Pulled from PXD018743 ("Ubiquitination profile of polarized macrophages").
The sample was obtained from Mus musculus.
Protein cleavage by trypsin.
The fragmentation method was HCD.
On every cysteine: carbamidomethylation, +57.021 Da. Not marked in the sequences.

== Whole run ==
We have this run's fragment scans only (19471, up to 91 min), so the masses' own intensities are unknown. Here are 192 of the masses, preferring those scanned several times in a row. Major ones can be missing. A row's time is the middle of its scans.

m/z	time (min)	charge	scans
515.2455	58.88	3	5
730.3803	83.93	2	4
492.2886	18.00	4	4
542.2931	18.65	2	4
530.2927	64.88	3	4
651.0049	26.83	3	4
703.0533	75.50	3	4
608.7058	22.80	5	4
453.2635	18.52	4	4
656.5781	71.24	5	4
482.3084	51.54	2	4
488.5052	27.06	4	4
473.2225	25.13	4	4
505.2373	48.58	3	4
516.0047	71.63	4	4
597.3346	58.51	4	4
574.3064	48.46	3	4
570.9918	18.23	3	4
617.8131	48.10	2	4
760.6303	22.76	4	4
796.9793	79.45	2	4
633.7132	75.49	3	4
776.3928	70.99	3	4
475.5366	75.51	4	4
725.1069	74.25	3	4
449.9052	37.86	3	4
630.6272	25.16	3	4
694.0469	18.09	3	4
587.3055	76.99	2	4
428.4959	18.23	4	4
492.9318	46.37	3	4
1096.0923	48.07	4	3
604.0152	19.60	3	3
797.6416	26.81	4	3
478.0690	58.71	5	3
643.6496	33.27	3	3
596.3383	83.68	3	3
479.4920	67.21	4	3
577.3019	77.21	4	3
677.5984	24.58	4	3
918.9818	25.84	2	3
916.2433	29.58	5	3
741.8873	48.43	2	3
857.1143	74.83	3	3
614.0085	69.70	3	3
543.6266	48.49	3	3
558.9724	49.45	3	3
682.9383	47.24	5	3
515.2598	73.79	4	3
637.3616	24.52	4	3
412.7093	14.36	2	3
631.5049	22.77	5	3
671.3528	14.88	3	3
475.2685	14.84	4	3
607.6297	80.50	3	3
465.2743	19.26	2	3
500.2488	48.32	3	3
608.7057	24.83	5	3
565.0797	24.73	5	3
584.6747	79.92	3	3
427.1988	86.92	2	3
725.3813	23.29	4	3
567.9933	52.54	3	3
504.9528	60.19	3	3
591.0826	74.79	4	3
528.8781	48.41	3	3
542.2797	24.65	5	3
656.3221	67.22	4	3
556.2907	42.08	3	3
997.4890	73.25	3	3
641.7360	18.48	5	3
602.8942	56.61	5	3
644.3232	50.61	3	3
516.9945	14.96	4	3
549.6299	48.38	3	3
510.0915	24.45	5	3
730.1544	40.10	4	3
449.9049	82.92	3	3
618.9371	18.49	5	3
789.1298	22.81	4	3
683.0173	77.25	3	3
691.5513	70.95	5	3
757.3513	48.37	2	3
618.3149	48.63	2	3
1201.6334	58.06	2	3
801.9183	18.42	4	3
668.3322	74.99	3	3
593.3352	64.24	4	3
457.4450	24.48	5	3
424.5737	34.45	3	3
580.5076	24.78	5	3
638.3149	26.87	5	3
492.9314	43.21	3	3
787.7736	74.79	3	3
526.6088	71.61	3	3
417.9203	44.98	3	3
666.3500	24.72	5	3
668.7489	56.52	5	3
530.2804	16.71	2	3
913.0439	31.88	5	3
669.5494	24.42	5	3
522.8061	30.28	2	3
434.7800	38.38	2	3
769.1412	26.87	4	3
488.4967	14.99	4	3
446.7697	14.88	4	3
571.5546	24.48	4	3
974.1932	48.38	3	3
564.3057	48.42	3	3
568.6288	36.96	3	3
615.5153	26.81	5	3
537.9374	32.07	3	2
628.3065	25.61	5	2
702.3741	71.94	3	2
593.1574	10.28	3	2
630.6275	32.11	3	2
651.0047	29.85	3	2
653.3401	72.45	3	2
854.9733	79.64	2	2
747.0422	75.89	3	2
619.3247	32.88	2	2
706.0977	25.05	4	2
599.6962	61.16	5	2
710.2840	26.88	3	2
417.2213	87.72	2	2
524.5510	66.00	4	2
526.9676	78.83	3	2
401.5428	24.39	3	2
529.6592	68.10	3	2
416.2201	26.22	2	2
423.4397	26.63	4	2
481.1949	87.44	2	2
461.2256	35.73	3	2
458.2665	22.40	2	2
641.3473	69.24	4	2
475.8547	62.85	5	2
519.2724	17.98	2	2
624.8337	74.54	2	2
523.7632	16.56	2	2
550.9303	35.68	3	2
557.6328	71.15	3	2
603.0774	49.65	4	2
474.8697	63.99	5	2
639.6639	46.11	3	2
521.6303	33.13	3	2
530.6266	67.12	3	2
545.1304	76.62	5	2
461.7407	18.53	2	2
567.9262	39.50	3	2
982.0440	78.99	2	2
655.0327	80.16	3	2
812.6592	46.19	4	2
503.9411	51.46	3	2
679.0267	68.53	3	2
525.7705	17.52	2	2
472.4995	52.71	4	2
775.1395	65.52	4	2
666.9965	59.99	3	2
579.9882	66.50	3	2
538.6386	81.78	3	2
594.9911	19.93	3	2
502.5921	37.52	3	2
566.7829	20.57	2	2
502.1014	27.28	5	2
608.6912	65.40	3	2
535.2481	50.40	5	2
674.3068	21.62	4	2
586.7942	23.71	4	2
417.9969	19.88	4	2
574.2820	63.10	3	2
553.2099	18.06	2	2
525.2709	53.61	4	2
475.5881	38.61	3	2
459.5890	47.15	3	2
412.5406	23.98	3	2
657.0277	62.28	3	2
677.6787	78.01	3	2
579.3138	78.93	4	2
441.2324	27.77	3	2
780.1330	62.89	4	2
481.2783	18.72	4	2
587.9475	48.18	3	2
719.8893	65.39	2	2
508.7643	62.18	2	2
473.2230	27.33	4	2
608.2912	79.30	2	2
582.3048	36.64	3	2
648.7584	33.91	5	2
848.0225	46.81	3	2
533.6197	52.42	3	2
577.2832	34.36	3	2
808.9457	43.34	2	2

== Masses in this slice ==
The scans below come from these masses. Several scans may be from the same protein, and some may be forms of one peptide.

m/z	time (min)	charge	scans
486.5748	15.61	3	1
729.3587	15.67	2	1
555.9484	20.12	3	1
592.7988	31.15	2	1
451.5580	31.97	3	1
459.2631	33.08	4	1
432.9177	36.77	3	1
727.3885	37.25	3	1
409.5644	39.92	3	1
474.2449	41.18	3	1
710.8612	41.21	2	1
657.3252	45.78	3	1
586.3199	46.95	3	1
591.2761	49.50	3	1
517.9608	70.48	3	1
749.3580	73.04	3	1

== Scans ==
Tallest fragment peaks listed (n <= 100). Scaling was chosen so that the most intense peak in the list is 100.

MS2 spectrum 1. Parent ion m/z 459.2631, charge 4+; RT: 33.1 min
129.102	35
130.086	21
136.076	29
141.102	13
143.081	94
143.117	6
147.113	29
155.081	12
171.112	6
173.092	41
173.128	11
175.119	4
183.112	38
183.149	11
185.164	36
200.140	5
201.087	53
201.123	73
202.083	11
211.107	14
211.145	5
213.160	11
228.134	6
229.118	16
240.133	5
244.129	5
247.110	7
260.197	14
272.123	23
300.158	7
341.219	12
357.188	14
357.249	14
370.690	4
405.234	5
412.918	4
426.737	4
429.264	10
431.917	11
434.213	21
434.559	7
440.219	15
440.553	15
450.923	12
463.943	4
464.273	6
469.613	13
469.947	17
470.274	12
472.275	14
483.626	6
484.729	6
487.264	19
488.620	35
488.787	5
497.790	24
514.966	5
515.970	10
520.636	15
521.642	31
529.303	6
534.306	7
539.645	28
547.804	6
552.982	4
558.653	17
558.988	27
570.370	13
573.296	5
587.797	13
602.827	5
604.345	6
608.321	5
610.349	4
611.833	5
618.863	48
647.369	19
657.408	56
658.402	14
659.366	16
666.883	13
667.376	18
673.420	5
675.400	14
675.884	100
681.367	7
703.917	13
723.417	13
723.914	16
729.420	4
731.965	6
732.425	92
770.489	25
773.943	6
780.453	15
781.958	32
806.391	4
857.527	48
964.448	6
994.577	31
What it could be:
#1 AAEVLNK(gg)HSLSGRPLK (0.99)
Fragment annotation:
| m/z | ion |
|---|---|
| 147.113 | y1 |
| 260.197 | y2 |
| 357.249 | y3 |
| 570.370 | y5 |
| 657.408 | y6 |
| 770.489 | y7 |
| 857.527 | y8 |
| 429.264 | y8^2 |
| 994.577 | y9 |
| 497.790 | y9^2 |
| 618.863 | y10^2 |
| 675.884 | y11^2 |
| 450.923 | y11^3 |
| 732.425 | y12^2 |
| 488.620 | y12^3 |
| 781.958 | y13^2 |
| 521.642 | y13^3 |
| 143.081 | b2 |
| 272.123 | b3 |
| 129.102 | y1-18 |
| 130.086 | y1-17 |
| 488.787 | y9-18^2 |
| 610.349 | y10-17^2 |
| 666.883 | y11-18^2 |
| 667.376 | y11-17^2 |
| 723.417 | y12-18^2 |
| 723.914 | y12-17^2 |
| 244.129 | a3 |
| 173.092 | AE-28 internal |
| 173.128 | SL-28 internal |
| 183.112 | SL-18 internal |
| 183.149 | PL-28 internal |
| 185.164 | VL-28 internal |
| 200.140 | LN-28 internal |
| 201.087 | AE internal |
| 201.123 | SL internal |
| 211.107 | EV-18 internal |
| 211.145 | PL internal |
| 213.160 | VL internal |
| 228.134 | LN internal |
| 229.118 | EV internal |
| 300.158 | AEV internal |
| 357.188 | NK(gg) internal |
| 470.274 | LNK(gg) internal |

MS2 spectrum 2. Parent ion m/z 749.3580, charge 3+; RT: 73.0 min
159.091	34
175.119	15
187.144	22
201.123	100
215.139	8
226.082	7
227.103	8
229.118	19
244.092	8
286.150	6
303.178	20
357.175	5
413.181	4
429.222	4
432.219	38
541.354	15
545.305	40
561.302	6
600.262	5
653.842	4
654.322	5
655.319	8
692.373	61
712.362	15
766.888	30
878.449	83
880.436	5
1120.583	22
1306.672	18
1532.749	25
What it could be:
#1 DLQNENPEWK(gg)WFIEQR (0.99)
Fragment annotation:
| m/z | ion |
|---|---|
| 175.119 | y1 |
| 303.178 | y2 |
| 432.219 | y3 |
| 545.305 | y4 |
| 692.373 | y5 |
| 878.449 | y6 |
| 1120.583 | y7 |
| 1306.672 | y8 |
| 653.842 | y8^2 |
| 1532.749 | y10 |
| 766.888 | y10^2 |
| 229.118 | b2 |
| 357.175 | b3 |
| 600.262 | b5 |
| 286.150 | y2-17 |
| 201.123 | a2 |
| 226.082 | NE-18 internal |
| 227.103 | PE internal |
| 244.092 | NE internal |
| 413.181 | PEW internal |
| 429.222 | WK(gg) internal |
| 655.319 | PEWK(gg) internal |
| 159.091 | immonium W |

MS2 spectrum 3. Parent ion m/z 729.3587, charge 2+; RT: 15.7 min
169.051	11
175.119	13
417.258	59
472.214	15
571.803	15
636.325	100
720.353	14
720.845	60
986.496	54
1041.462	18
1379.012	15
What it could be:
#1 GEERPTQNEK(gg)R (0.99)
Fragment annotation:
| m/z | ion |
|---|---|
| 175.119 | y1 |
| 417.258 | y2 |
| 986.496 | y7 |
| 571.803 | y8^2 |
| 636.325 | y9^2 |
| 472.214 | b4 |
| 1041.462 | b9 |
| 720.353 | p-18^2 |
| 720.845 | p-17^2 |

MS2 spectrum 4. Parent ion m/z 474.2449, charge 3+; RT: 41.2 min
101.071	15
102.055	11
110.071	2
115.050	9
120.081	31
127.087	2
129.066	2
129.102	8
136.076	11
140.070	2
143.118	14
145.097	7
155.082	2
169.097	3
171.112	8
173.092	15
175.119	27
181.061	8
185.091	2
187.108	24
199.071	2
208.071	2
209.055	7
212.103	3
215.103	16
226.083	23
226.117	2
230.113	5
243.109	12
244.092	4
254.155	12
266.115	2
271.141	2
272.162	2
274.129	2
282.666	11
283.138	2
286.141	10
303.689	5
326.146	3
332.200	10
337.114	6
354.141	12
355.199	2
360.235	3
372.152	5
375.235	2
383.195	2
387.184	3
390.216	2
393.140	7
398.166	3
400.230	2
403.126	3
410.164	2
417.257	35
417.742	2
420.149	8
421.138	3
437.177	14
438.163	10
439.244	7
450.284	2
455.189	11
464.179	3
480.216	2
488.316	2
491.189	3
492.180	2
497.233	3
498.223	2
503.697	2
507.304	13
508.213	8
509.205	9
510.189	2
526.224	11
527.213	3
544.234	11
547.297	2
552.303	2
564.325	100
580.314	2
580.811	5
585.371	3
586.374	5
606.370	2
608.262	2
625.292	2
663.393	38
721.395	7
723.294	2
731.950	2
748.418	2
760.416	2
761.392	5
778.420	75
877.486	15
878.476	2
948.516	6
What it could be:
#1 ENQTAVDVFK(gg)R (0.99)
Fragment annotation:
| m/z | ion |
|---|---|
| 175.119 | y1 |
| 417.257 | y2 |
| 564.325 | y3 |
| 282.666 | y3^2 |
| 663.393 | y4 |
| 332.200 | y4^2 |
| 778.420 | y5 |
| 877.486 | y6 |
| 439.244 | y6^2 |
| 948.516 | y7 |
| 244.092 | b2 |
| 372.152 | b3 |
| 544.234 | b5 |
| 400.230 | y2-17 |
| 547.297 | y3-17 |
| 760.416 | y5-18 |
| 761.392 | y5-17 |
| 580.314 | y9-18^2 |
| 580.811 | y9-17^2 |
| 226.083 | b2-18 |
| 354.141 | b3-18 |
| 455.189 | b4-18 |
| 526.224 | b5-18 |
| 527.213 | b5-17 |
| 625.292 | b6-18 |
| 102.055 | a1 |
| 143.118 | AV-28 internal |
| 145.097 | TA-28 internal |
| 155.082 | TA-18 internal |
| 171.112 | AV internal |
| 173.092 | TA internal |
| 187.108 | VD-28 internal |
| 212.103 | QT-18 internal |
| 215.103 | VD internal |
| 230.113 | QT internal |
| 243.109 | NQ internal |
| 272.162 | TAV internal |
| 286.141 | AVD internal |
| 387.184 | TAVD internal |
| 390.216 | FK(gg) internal |
| 101.071 | immonium Q |
| 120.081 | immonium F |

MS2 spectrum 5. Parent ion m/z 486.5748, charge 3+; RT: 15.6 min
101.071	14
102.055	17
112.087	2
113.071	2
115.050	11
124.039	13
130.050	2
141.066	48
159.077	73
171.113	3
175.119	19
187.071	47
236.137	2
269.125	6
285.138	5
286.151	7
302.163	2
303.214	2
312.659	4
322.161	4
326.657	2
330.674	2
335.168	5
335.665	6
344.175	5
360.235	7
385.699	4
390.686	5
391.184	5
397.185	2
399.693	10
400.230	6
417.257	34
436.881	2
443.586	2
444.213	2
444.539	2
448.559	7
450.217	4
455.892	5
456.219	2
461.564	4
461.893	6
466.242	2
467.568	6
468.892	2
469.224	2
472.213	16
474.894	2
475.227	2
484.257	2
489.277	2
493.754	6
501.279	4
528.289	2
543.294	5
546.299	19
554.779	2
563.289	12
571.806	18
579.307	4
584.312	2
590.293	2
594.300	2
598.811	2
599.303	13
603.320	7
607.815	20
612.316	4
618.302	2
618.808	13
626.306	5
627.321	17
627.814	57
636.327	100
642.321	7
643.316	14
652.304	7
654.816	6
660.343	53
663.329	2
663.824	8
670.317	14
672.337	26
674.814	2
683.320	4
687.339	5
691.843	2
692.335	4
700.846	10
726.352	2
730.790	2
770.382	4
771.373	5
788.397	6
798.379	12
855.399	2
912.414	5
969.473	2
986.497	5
Same neutral mass as scan 3, at another charge and at about the same time. The peaks in common include that scan's b4, y1, y2, y7, y8^2 and y9^2.
What it could be:
#1 GEERPTQNEK(gg)R (0.99)
Fragment annotation:
| m/z | ion |
|---|---|
| 175.119 | y1 |
| 417.257 | y2 |
| 546.299 | y3 |
| 660.343 | y4 |
| 330.674 | y4^2 |
| 788.397 | y5 |
| 986.497 | y7 |
| 493.754 | y7^2 |
| 571.806 | y8^2 |
| 636.327 | y9^2 |
| 700.846 | y10^2 |
| 467.568 | y10^3 |
| 187.071 | b2 |
| 472.213 | b4 |
| 285.138 | b5^2 |
| 670.317 | b6 |
| 335.665 | b6^2 |
| 798.379 | b7 |
| 399.693 | b7^2 |
| 912.414 | b8 |
| 400.230 | y2-17 |
| 528.289 | y3-18 |
| 643.316 | y4-17 |
| 322.161 | y4-17^2 |
| 770.382 | y5-18 |
| 771.373 | y5-17 |
| 385.699 | y5-18^2 |
| 969.473 | y7-17 |
| 563.289 | y8-17^2 |
| 627.321 | y9-18^2 |
| 627.814 | y9-17^2 |
| 691.843 | y10-18^2 |
| 692.335 | y10-17^2 |
| 652.304 | b6-18 |
| 326.657 | b6-18^2 |
| 390.686 | b7-18^2 |
| 159.077 | a2 |
| 642.321 | a6 |
| 286.151 | ER internal |
| 101.071 | immonium Q |
| 102.055 | immonium E |
| 112.087 | immonium R-17 |

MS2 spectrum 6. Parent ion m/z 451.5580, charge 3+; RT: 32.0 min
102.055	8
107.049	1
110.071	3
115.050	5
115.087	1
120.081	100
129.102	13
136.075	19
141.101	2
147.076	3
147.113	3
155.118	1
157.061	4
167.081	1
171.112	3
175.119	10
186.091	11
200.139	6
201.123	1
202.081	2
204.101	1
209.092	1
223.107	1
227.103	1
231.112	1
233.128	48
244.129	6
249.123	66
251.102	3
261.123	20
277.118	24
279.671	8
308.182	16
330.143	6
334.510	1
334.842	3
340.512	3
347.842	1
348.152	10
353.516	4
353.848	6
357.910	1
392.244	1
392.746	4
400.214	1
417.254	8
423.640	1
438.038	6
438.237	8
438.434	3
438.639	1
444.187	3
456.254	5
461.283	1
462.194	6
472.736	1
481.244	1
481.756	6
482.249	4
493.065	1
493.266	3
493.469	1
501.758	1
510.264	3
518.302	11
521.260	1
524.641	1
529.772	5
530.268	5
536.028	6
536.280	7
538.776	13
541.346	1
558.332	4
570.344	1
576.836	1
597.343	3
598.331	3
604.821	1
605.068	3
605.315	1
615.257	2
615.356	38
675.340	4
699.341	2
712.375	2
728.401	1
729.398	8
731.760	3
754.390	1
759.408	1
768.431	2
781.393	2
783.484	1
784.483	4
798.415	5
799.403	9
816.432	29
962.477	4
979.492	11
What it could be:
#1 FEPYSNPTK(gg)R (0.99)
Fragment annotation:
| m/z | ion |
|---|---|
| 175.119 | y1 |
| 417.254 | y2 |
| 518.302 | y3 |
| 615.356 | y4 |
| 308.182 | y4^2 |
| 729.398 | y5 |
| 816.432 | y6 |
| 979.492 | y7 |
| 538.776 | y8^2 |
| 277.118 | b2 |
| 597.343 | y4-18 |
| 598.331 | y4-17 |
| 712.375 | y5-17 |
| 798.415 | y6-18 |
| 799.403 | y6-17 |
| 481.244 | y7-18^2 |
| 529.772 | y8-18^2 |
| 530.268 | y8-17^2 |
| 249.123 | a2 |
| 202.081 | SN internal |
| 209.092 | EP-18 internal |
| 223.107 | YS-28 internal |
| 227.103 | EP internal |
| 233.128 | PY-28 internal |
| 251.102 | YS internal |
| 261.123 | PY internal |
| 330.143 | PYS-18 internal |
| 348.152 | PYS internal |
| 462.194 | PYSN internal |
| 102.055 | immonium E |
| 120.081 | immonium F |
| 136.075 | immonium Y |

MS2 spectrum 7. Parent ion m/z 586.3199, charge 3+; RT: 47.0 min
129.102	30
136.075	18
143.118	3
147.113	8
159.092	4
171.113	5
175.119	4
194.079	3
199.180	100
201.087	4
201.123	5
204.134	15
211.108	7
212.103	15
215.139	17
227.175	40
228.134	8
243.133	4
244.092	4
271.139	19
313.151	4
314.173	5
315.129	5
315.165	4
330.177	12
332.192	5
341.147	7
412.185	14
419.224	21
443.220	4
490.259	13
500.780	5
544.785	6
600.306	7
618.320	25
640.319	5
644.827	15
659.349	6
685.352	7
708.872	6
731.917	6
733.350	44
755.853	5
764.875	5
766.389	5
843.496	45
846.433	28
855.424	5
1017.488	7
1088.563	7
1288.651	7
What it could be:
#1 IILEAEK(gg)IDGAASQGK (0.99)
Fragment annotation:
| m/z | ion |
|---|---|
| 147.113 | y1 |
| 204.134 | y2 |
| 332.192 | y3 |
| 419.224 | y4 |
| 490.259 | y5 |
| 618.320 | y7 |
| 733.350 | y8 |
| 846.433 | y9 |
| 1088.563 | y10 |
| 544.785 | y10^2 |
| 1288.651 | y12 |
| 644.827 | y12^2 |
| 227.175 | b2 |
| 129.102 | y1-18 |
| 315.165 | y3-17 |
| 600.306 | y7-18 |
| 199.180 | a2 |
| 201.087 | EA internal |
| 215.139 | LE-28 internal |
| 243.133 | LE internal |
| 244.092 | DGA internal |
| 315.129 | DGAA internal |
| 443.220 | AEK(gg) internal |

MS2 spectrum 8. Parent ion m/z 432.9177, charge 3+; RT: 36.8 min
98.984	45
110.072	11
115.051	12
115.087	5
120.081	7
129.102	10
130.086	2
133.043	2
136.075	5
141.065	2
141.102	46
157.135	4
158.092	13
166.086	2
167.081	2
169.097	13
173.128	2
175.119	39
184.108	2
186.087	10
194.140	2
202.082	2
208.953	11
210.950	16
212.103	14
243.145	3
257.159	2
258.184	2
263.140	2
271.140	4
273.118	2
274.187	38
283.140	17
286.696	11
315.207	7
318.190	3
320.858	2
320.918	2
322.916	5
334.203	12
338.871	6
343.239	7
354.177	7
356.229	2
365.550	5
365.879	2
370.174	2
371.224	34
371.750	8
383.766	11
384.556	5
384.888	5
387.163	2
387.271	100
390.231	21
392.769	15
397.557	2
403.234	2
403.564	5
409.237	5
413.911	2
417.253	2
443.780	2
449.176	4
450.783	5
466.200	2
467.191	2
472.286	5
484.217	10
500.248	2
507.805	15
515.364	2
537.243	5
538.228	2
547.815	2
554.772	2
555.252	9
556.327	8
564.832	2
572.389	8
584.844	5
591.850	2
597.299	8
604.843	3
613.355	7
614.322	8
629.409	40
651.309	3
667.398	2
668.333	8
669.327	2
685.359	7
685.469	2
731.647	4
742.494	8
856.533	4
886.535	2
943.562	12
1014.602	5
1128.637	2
What it could be:
#1 APNASNLK(gg)IVR (0.99)
Fragment annotation:
| m/z | ion |
|---|---|
| 175.119 | y1 |
| 274.187 | y2 |
| 387.271 | y3 |
| 194.140 | y3^2 |
| 629.409 | y4 |
| 315.207 | y4^2 |
| 742.494 | y5 |
| 371.750 | y5^2 |
| 856.533 | y6 |
| 943.562 | y7 |
| 472.286 | y7^2 |
| 1014.602 | y8 |
| 507.805 | y8^2 |
| 338.871 | y8^3 |
| 1128.637 | y9 |
| 564.832 | y9^2 |
| 613.355 | y10^2 |
| 409.237 | y10^3 |
| 169.097 | b2 |
| 283.140 | b3 |
| 354.177 | b4 |
| 555.252 | b6 |
| 668.333 | b7 |
| 158.092 | y1-17 |
| 257.159 | y2-17 |
| 604.843 | y10-17^2 |
| 537.243 | b6-18 |
| 538.228 | b6-17 |
| 651.309 | b7-17 |
| 141.102 | a2 |
| 184.108 | PN-28 internal |
| 186.087 | NA internal |
| 202.082 | SN internal |
| 212.103 | PN internal |
| 273.118 | NAS internal |
| 356.229 | LK(gg) internal |
| 370.174 | PNAS internal |
| 387.163 | NASN internal |
| 484.217 | PNASN internal |
| 597.299 | PNASNL internal |

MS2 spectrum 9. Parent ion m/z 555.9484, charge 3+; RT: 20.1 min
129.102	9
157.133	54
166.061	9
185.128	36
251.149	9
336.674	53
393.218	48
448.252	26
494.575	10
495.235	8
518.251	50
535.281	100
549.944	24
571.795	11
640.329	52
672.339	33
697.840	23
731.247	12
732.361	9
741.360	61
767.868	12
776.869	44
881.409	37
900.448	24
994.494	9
What it could be:
#1 LASDHK(gg)DIHSSVSR (0.99)
Fragment annotation:
| m/z | ion |
|---|---|
| 448.252 | y4 |
| 535.281 | y5 |
| 672.339 | y6 |
| 336.674 | y6^2 |
| 393.218 | y7^2 |
| 900.448 | y8 |
| 571.795 | y9^2 |
| 640.329 | y10^2 |
| 697.840 | y11^2 |
| 741.360 | y12^2 |
| 494.575 | y12^3 |
| 776.869 | y13^2 |
| 185.128 | b2 |
| 881.409 | b7 |
| 994.494 | b8 |
| 518.251 | y5-17 |
| 732.361 | y12-18^2 |
| 767.868 | y13-18^2 |
| 157.133 | a2 |
| 549.944 | p-18^3 |
| 251.149 | IH internal |

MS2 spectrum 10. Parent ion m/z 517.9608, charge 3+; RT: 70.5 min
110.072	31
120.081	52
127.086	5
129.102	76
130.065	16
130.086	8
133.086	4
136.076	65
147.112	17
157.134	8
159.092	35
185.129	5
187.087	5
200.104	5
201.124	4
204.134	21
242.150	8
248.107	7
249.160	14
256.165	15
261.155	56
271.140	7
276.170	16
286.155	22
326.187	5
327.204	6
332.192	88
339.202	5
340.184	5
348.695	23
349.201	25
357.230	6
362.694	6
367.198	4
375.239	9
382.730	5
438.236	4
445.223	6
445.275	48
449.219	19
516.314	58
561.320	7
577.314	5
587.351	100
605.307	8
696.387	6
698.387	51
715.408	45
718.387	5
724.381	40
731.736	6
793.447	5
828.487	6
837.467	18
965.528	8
What it could be:
#1 FKVWYLQAALAGGK (0.99)
Fragment annotation:
| m/z | ion |
|---|---|
| 147.112 | y1 |
| 204.134 | y2 |
| 261.155 | y3 |
| 332.192 | y4 |
| 445.275 | y5 |
| 516.314 | y6 |
| 587.351 | y7 |
| 715.408 | y8 |
| 828.487 | y9 |
| 276.170 | b2 |
| 375.239 | b3 |
| 561.320 | b4 |
| 724.381 | b5 |
| 362.694 | b5^2 |
| 837.467 | b6 |
| 965.528 | b7 |
| 129.102 | y1-18 |
| 130.086 | y1-17 |
| 698.387 | y8-17 |
| 357.230 | b3-18 |
| 696.387 | a5 |
| 157.134 | AL-28 internal |
| 185.129 | AL internal |
| 200.104 | QA internal |
| 242.150 | LQ internal |
| 256.165 | AAL internal |
| 271.140 | QAA internal |
| 286.155 | VW internal |
| 327.204 | AALA internal |
| 449.219 | VWY internal |
| 577.314 | KVWY internal |
| 120.081 | immonium F |
| 136.076 | immonium Y |
| 159.092 | immonium W |

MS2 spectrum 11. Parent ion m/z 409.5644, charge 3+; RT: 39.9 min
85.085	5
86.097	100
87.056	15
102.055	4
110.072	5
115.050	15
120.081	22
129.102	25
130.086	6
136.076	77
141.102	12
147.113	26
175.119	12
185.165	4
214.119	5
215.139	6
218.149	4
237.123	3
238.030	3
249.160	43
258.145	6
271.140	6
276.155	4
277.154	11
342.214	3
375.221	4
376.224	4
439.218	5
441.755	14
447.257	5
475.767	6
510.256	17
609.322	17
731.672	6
What it could be:
#1 YIVK(gg)VAYEK (0.99)
Fragment annotation:
| m/z | ion |
|---|---|
| 147.113 | y1 |
| 276.155 | y2 |
| 439.218 | y3 |
| 510.256 | y4 |
| 609.322 | y5 |
| 475.767 | y7^2 |
| 277.154 | b2 |
| 376.224 | b3 |
| 129.102 | y1-18 |
| 130.086 | y1-17 |
| 258.145 | y2-18 |
| 249.160 | a2 |
| 342.214 | VK(gg) internal |
| 86.097 | immonium L/I |
| 102.055 | immonium E |
| 136.076 | immonium Y |

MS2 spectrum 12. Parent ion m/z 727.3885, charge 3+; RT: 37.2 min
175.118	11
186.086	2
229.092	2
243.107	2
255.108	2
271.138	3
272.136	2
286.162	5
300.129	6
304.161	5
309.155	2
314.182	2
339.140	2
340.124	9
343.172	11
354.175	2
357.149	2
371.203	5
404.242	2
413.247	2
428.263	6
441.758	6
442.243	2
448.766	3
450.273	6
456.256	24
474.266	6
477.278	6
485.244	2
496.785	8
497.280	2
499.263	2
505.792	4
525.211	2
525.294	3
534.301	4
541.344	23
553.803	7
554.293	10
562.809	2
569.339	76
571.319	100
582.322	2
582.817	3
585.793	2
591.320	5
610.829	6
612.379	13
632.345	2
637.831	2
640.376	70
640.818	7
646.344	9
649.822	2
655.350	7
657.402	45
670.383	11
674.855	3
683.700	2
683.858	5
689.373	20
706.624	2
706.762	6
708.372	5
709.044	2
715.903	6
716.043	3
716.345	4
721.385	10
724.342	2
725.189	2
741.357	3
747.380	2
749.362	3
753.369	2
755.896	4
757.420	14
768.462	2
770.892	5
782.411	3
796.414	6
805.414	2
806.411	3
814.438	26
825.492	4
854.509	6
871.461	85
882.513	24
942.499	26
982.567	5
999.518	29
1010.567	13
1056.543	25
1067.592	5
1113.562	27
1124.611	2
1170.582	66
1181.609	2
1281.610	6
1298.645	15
What it could be:
#1 RGEIIAK(gg)QGGGGAGGSVPGIER (0.99)
Fragment annotation:
| m/z | ion |
|---|---|
| 175.118 | y1 |
| 304.161 | y2 |
| 474.266 | y4 |
| 571.319 | y5 |
| 286.162 | y5^2 |
| 670.383 | y6 |
| 757.420 | y7 |
| 814.438 | y8 |
| 871.461 | y9 |
| 942.499 | y10 |
| 999.518 | y11 |
| 1056.543 | y12 |
| 1113.562 | y13 |
| 1170.582 | y14 |
| 585.793 | y14^2 |
| 1298.645 | y15 |
| 649.822 | y15^2 |
| 770.892 | y16^2 |
| 806.411 | y17^2 |
| 343.172 | b3 |
| 456.256 | b4 |
| 569.339 | b5 |
| 640.376 | b6 |
| 882.513 | b7 |
| 441.758 | b7^2 |
| 1010.567 | b8 |
| 505.792 | b8^2 |
| 1067.592 | b9 |
| 534.301 | b9^2 |
| 1124.611 | b10 |
| 562.809 | b10^2 |
| 591.320 | b11^2 |
| 655.350 | b13^2 |
| 683.858 | b14^2 |
| 755.896 | b16^2 |
| 805.414 | b17^2 |
| 554.293 | y5-17 |
| 1281.610 | y15-17 |
| 640.818 | y15-18^2 |
| 496.785 | b8-18^2 |
| 497.280 | b8-17^2 |
| 525.294 | b9-18^2 |
| 553.803 | b10-18^2 |
| 582.322 | b11-18^2 |
| 610.829 | b12-18^2 |
| 646.344 | b13-18^2 |
| 674.855 | b14-18^2 |
| 747.380 | b16-17^2 |
| 796.414 | b17-18^2 |
| 428.263 | a4 |
| 541.344 | a5 |
| 612.379 | a6 |
| 721.385 | p-18^3 |
| 186.086 | QG internal |
| 229.092 | GGGG internal |
| 243.107 | QGG internal |
| 300.129 | QGGG internal |
| 314.182 | AK(gg) internal |
| 371.203 | K(gg)Q internal |
| 485.244 | K(gg)QGG internal |
| 499.263 | AK(gg)QG internal |

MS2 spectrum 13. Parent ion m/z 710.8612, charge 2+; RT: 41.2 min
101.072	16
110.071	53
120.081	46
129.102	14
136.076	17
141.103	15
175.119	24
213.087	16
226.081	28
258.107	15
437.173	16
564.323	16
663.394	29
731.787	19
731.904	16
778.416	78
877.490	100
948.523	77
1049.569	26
Same neutral mass as scan 4, at another charge and at about the same time. The peaks in common include scan 4's y1, y3, y4, y5, y6 and y7.
What it could be:
#1 ENQTAVDVFK(gg)R (0.99)
Fragment annotation:
| m/z | ion |
|---|---|
| 175.119 | y1 |
| 564.323 | y3 |
| 663.394 | y4 |
| 778.416 | y5 |
| 877.490 | y6 |
| 948.523 | y7 |
| 1049.569 | y8 |
| 226.081 | b2-18 |
| 101.072 | immonium Q |
| 120.081 | immonium F |

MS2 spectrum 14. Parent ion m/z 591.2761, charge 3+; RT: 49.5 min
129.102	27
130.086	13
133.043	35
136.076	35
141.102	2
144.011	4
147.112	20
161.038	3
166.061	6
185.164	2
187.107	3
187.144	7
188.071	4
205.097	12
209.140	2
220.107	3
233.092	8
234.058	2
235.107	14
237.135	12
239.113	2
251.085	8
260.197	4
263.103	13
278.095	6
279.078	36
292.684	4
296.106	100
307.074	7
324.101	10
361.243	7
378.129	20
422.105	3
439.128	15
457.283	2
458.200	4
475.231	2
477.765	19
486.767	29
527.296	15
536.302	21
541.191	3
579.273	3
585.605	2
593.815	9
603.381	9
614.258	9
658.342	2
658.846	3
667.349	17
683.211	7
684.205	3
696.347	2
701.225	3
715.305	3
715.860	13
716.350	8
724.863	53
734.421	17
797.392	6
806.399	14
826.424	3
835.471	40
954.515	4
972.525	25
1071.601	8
What it could be:
#1 CYDFDVHTMK(gg)TLK (0.99)
Fragment annotation:
| m/z | ion |
|---|---|
| 147.112 | y1 |
| 260.197 | y2 |
| 361.243 | y3 |
| 603.381 | y4 |
| 734.421 | y5 |
| 835.471 | y6 |
| 972.525 | y7 |
| 486.767 | y7^2 |
| 1071.601 | y8 |
| 536.302 | y8^2 |
| 593.815 | y9^2 |
| 667.349 | y10^2 |
| 724.863 | y11^2 |
| 806.399 | y12^2 |
| 324.101 | b2 |
| 439.128 | b3 |
| 701.225 | b5 |
| 129.102 | y1-18 |
| 130.086 | y1-17 |
| 954.515 | y7-18 |
| 477.765 | y7-18^2 |
| 527.296 | y8-18^2 |
| 658.342 | y10-18^2 |
| 715.860 | y11-18^2 |
| 716.350 | y11-17^2 |
| 797.392 | y12-18^2 |
| 683.211 | b5-18 |
| 133.043 | a1 |
| 296.106 | a2 |
| 585.605 | p-17^3 |
| 209.140 | VH-28 internal |
| 235.107 | DF-28 internal |
| 237.135 | VH internal |
| 239.113 | HT internal |
| 263.103 | DF internal |
| 378.129 | DFD internal |
| 475.231 | TMK(gg) internal |
| 541.191 | YDFD internal |
| 136.076 | immonium Y |
| 658.846 | y10-18^2 isotope |

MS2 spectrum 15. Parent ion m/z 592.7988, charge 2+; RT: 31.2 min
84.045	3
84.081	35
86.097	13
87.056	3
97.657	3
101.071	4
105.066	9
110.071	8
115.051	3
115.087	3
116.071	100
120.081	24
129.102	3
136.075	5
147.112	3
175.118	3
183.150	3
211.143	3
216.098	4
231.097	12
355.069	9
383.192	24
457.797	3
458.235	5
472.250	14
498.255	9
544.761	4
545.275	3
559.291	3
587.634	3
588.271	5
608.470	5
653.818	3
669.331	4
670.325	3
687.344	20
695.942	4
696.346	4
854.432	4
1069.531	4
What it could be:
#1 SQK(gg)TGAPLGDP (0.99)
Fragment annotation:
| m/z | ion |
|---|---|
| 116.071 | y1 |
| 231.097 | y2 |
| 498.255 | y5 |
| 216.098 | b2 |
| 458.235 | b3 |
| 559.291 | b4 |
| 687.344 | b6 |
| 1069.531 | b10 |
| 383.192 | y4-18 |
| 669.331 | b6-18 |
| 183.150 | PL-28 internal |
| 211.143 | PL internal |
| 472.250 | QK(gg)T internal |
| 84.045 | immonium Q-17 |
| 86.097 | immonium L/I |
| 101.071 | immonium Q |

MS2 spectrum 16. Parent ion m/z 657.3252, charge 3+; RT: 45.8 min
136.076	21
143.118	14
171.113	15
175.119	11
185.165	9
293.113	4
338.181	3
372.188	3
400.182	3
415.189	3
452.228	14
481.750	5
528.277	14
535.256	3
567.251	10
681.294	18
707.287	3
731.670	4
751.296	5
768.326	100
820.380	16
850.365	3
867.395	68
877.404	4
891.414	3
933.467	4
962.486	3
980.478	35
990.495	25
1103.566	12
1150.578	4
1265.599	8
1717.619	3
What it could be:
#1 VAYEK(gg)DGIIVSNDNYR (0.99)
Fragment annotation:
| m/z | ion |
|---|---|
| 175.119 | y1 |
| 338.181 | y2 |
| 452.228 | y3 |
| 567.251 | y4 |
| 681.294 | y5 |
| 768.326 | y6 |
| 867.395 | y7 |
| 980.478 | y8 |
| 1150.578 | y10 |
| 1265.599 | y11 |
| 171.113 | b2 |
| 820.380 | b6 |
| 877.404 | b7 |
| 990.495 | b8 |
| 1103.566 | b9 |
| 751.296 | y6-17 |
| 850.365 | y7-17 |
| 891.414 | y14-18^2 |
| 143.118 | a2 |
| 293.113 | YE internal |
| 372.188 | EK(gg) internal |
| 528.277 | K(gg)DGI internal |
| 136.076 | immonium Y |

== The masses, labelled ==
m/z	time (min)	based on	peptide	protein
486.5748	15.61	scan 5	GEERPTQNEK(gg)R	Hnrnpm
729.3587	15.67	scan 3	GEERPTQNEK(gg)R	Hnrnpm
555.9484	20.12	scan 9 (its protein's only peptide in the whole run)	LASDHK(gg)DIHSSVSR	Rmnd5a (or a close relative) (rests on one peptide)
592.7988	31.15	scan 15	SQK(gg)TGAPLGDP	Zc3h12d
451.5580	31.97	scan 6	FEPYSNPTK(gg)R	Hnrnpm
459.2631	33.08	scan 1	AAEVLNK(gg)HSLSGRPLK	Hnrnpm
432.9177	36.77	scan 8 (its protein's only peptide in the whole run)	APNASNLK(gg)IVR	Nfkb1 (rests on one peptide)
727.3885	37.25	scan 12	RGEIIAK(gg)QGGGGAGGSVPGIER	Hnrnpm
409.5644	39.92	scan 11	YIVK(gg)VAYEK	Zc3h12d
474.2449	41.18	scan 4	ENQTAVDVFK(gg)R	Rheb
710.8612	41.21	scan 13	ENQTAVDVFK(gg)R	Rheb
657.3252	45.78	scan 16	VAYEK(gg)DGIIVSNDNYR	Zc3h12d
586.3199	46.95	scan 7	IILEAEK(gg)IDGAASQGK	Rheb
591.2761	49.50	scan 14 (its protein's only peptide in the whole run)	CYDFDVHTMK(gg)TLK	Cdc16 (rests on one peptide)
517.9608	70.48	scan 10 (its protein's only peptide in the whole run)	FKVWYLQAALAGGK	Abr (rests on one peptide)
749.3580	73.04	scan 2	DLQNENPEWK(gg)WFIEQR	Zc3h12d

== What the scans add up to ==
- Scans 1, 3, 5, 6 and 12: 4 peptides of Heterogeneous nuclear ribonucleoprotein M (Hnrnpm, Q9D0E1). These scans cover residues 38-48, 60-69, 127-142 and 381-402 of its 729 residues.
- Scans 2, 11, 15 and 16: 4 peptides of Probable ribonuclease ZC3H12D (Zc3h12d, Q8BIY3). These scans cover residues 185-220 and 523-533 of its 533 residues.
- Scans 4, 7 and 13: 2 peptides of GTP-binding protein Rheb (Rheb, Q921J2). These scans cover residues 152-178 of its 184 residues.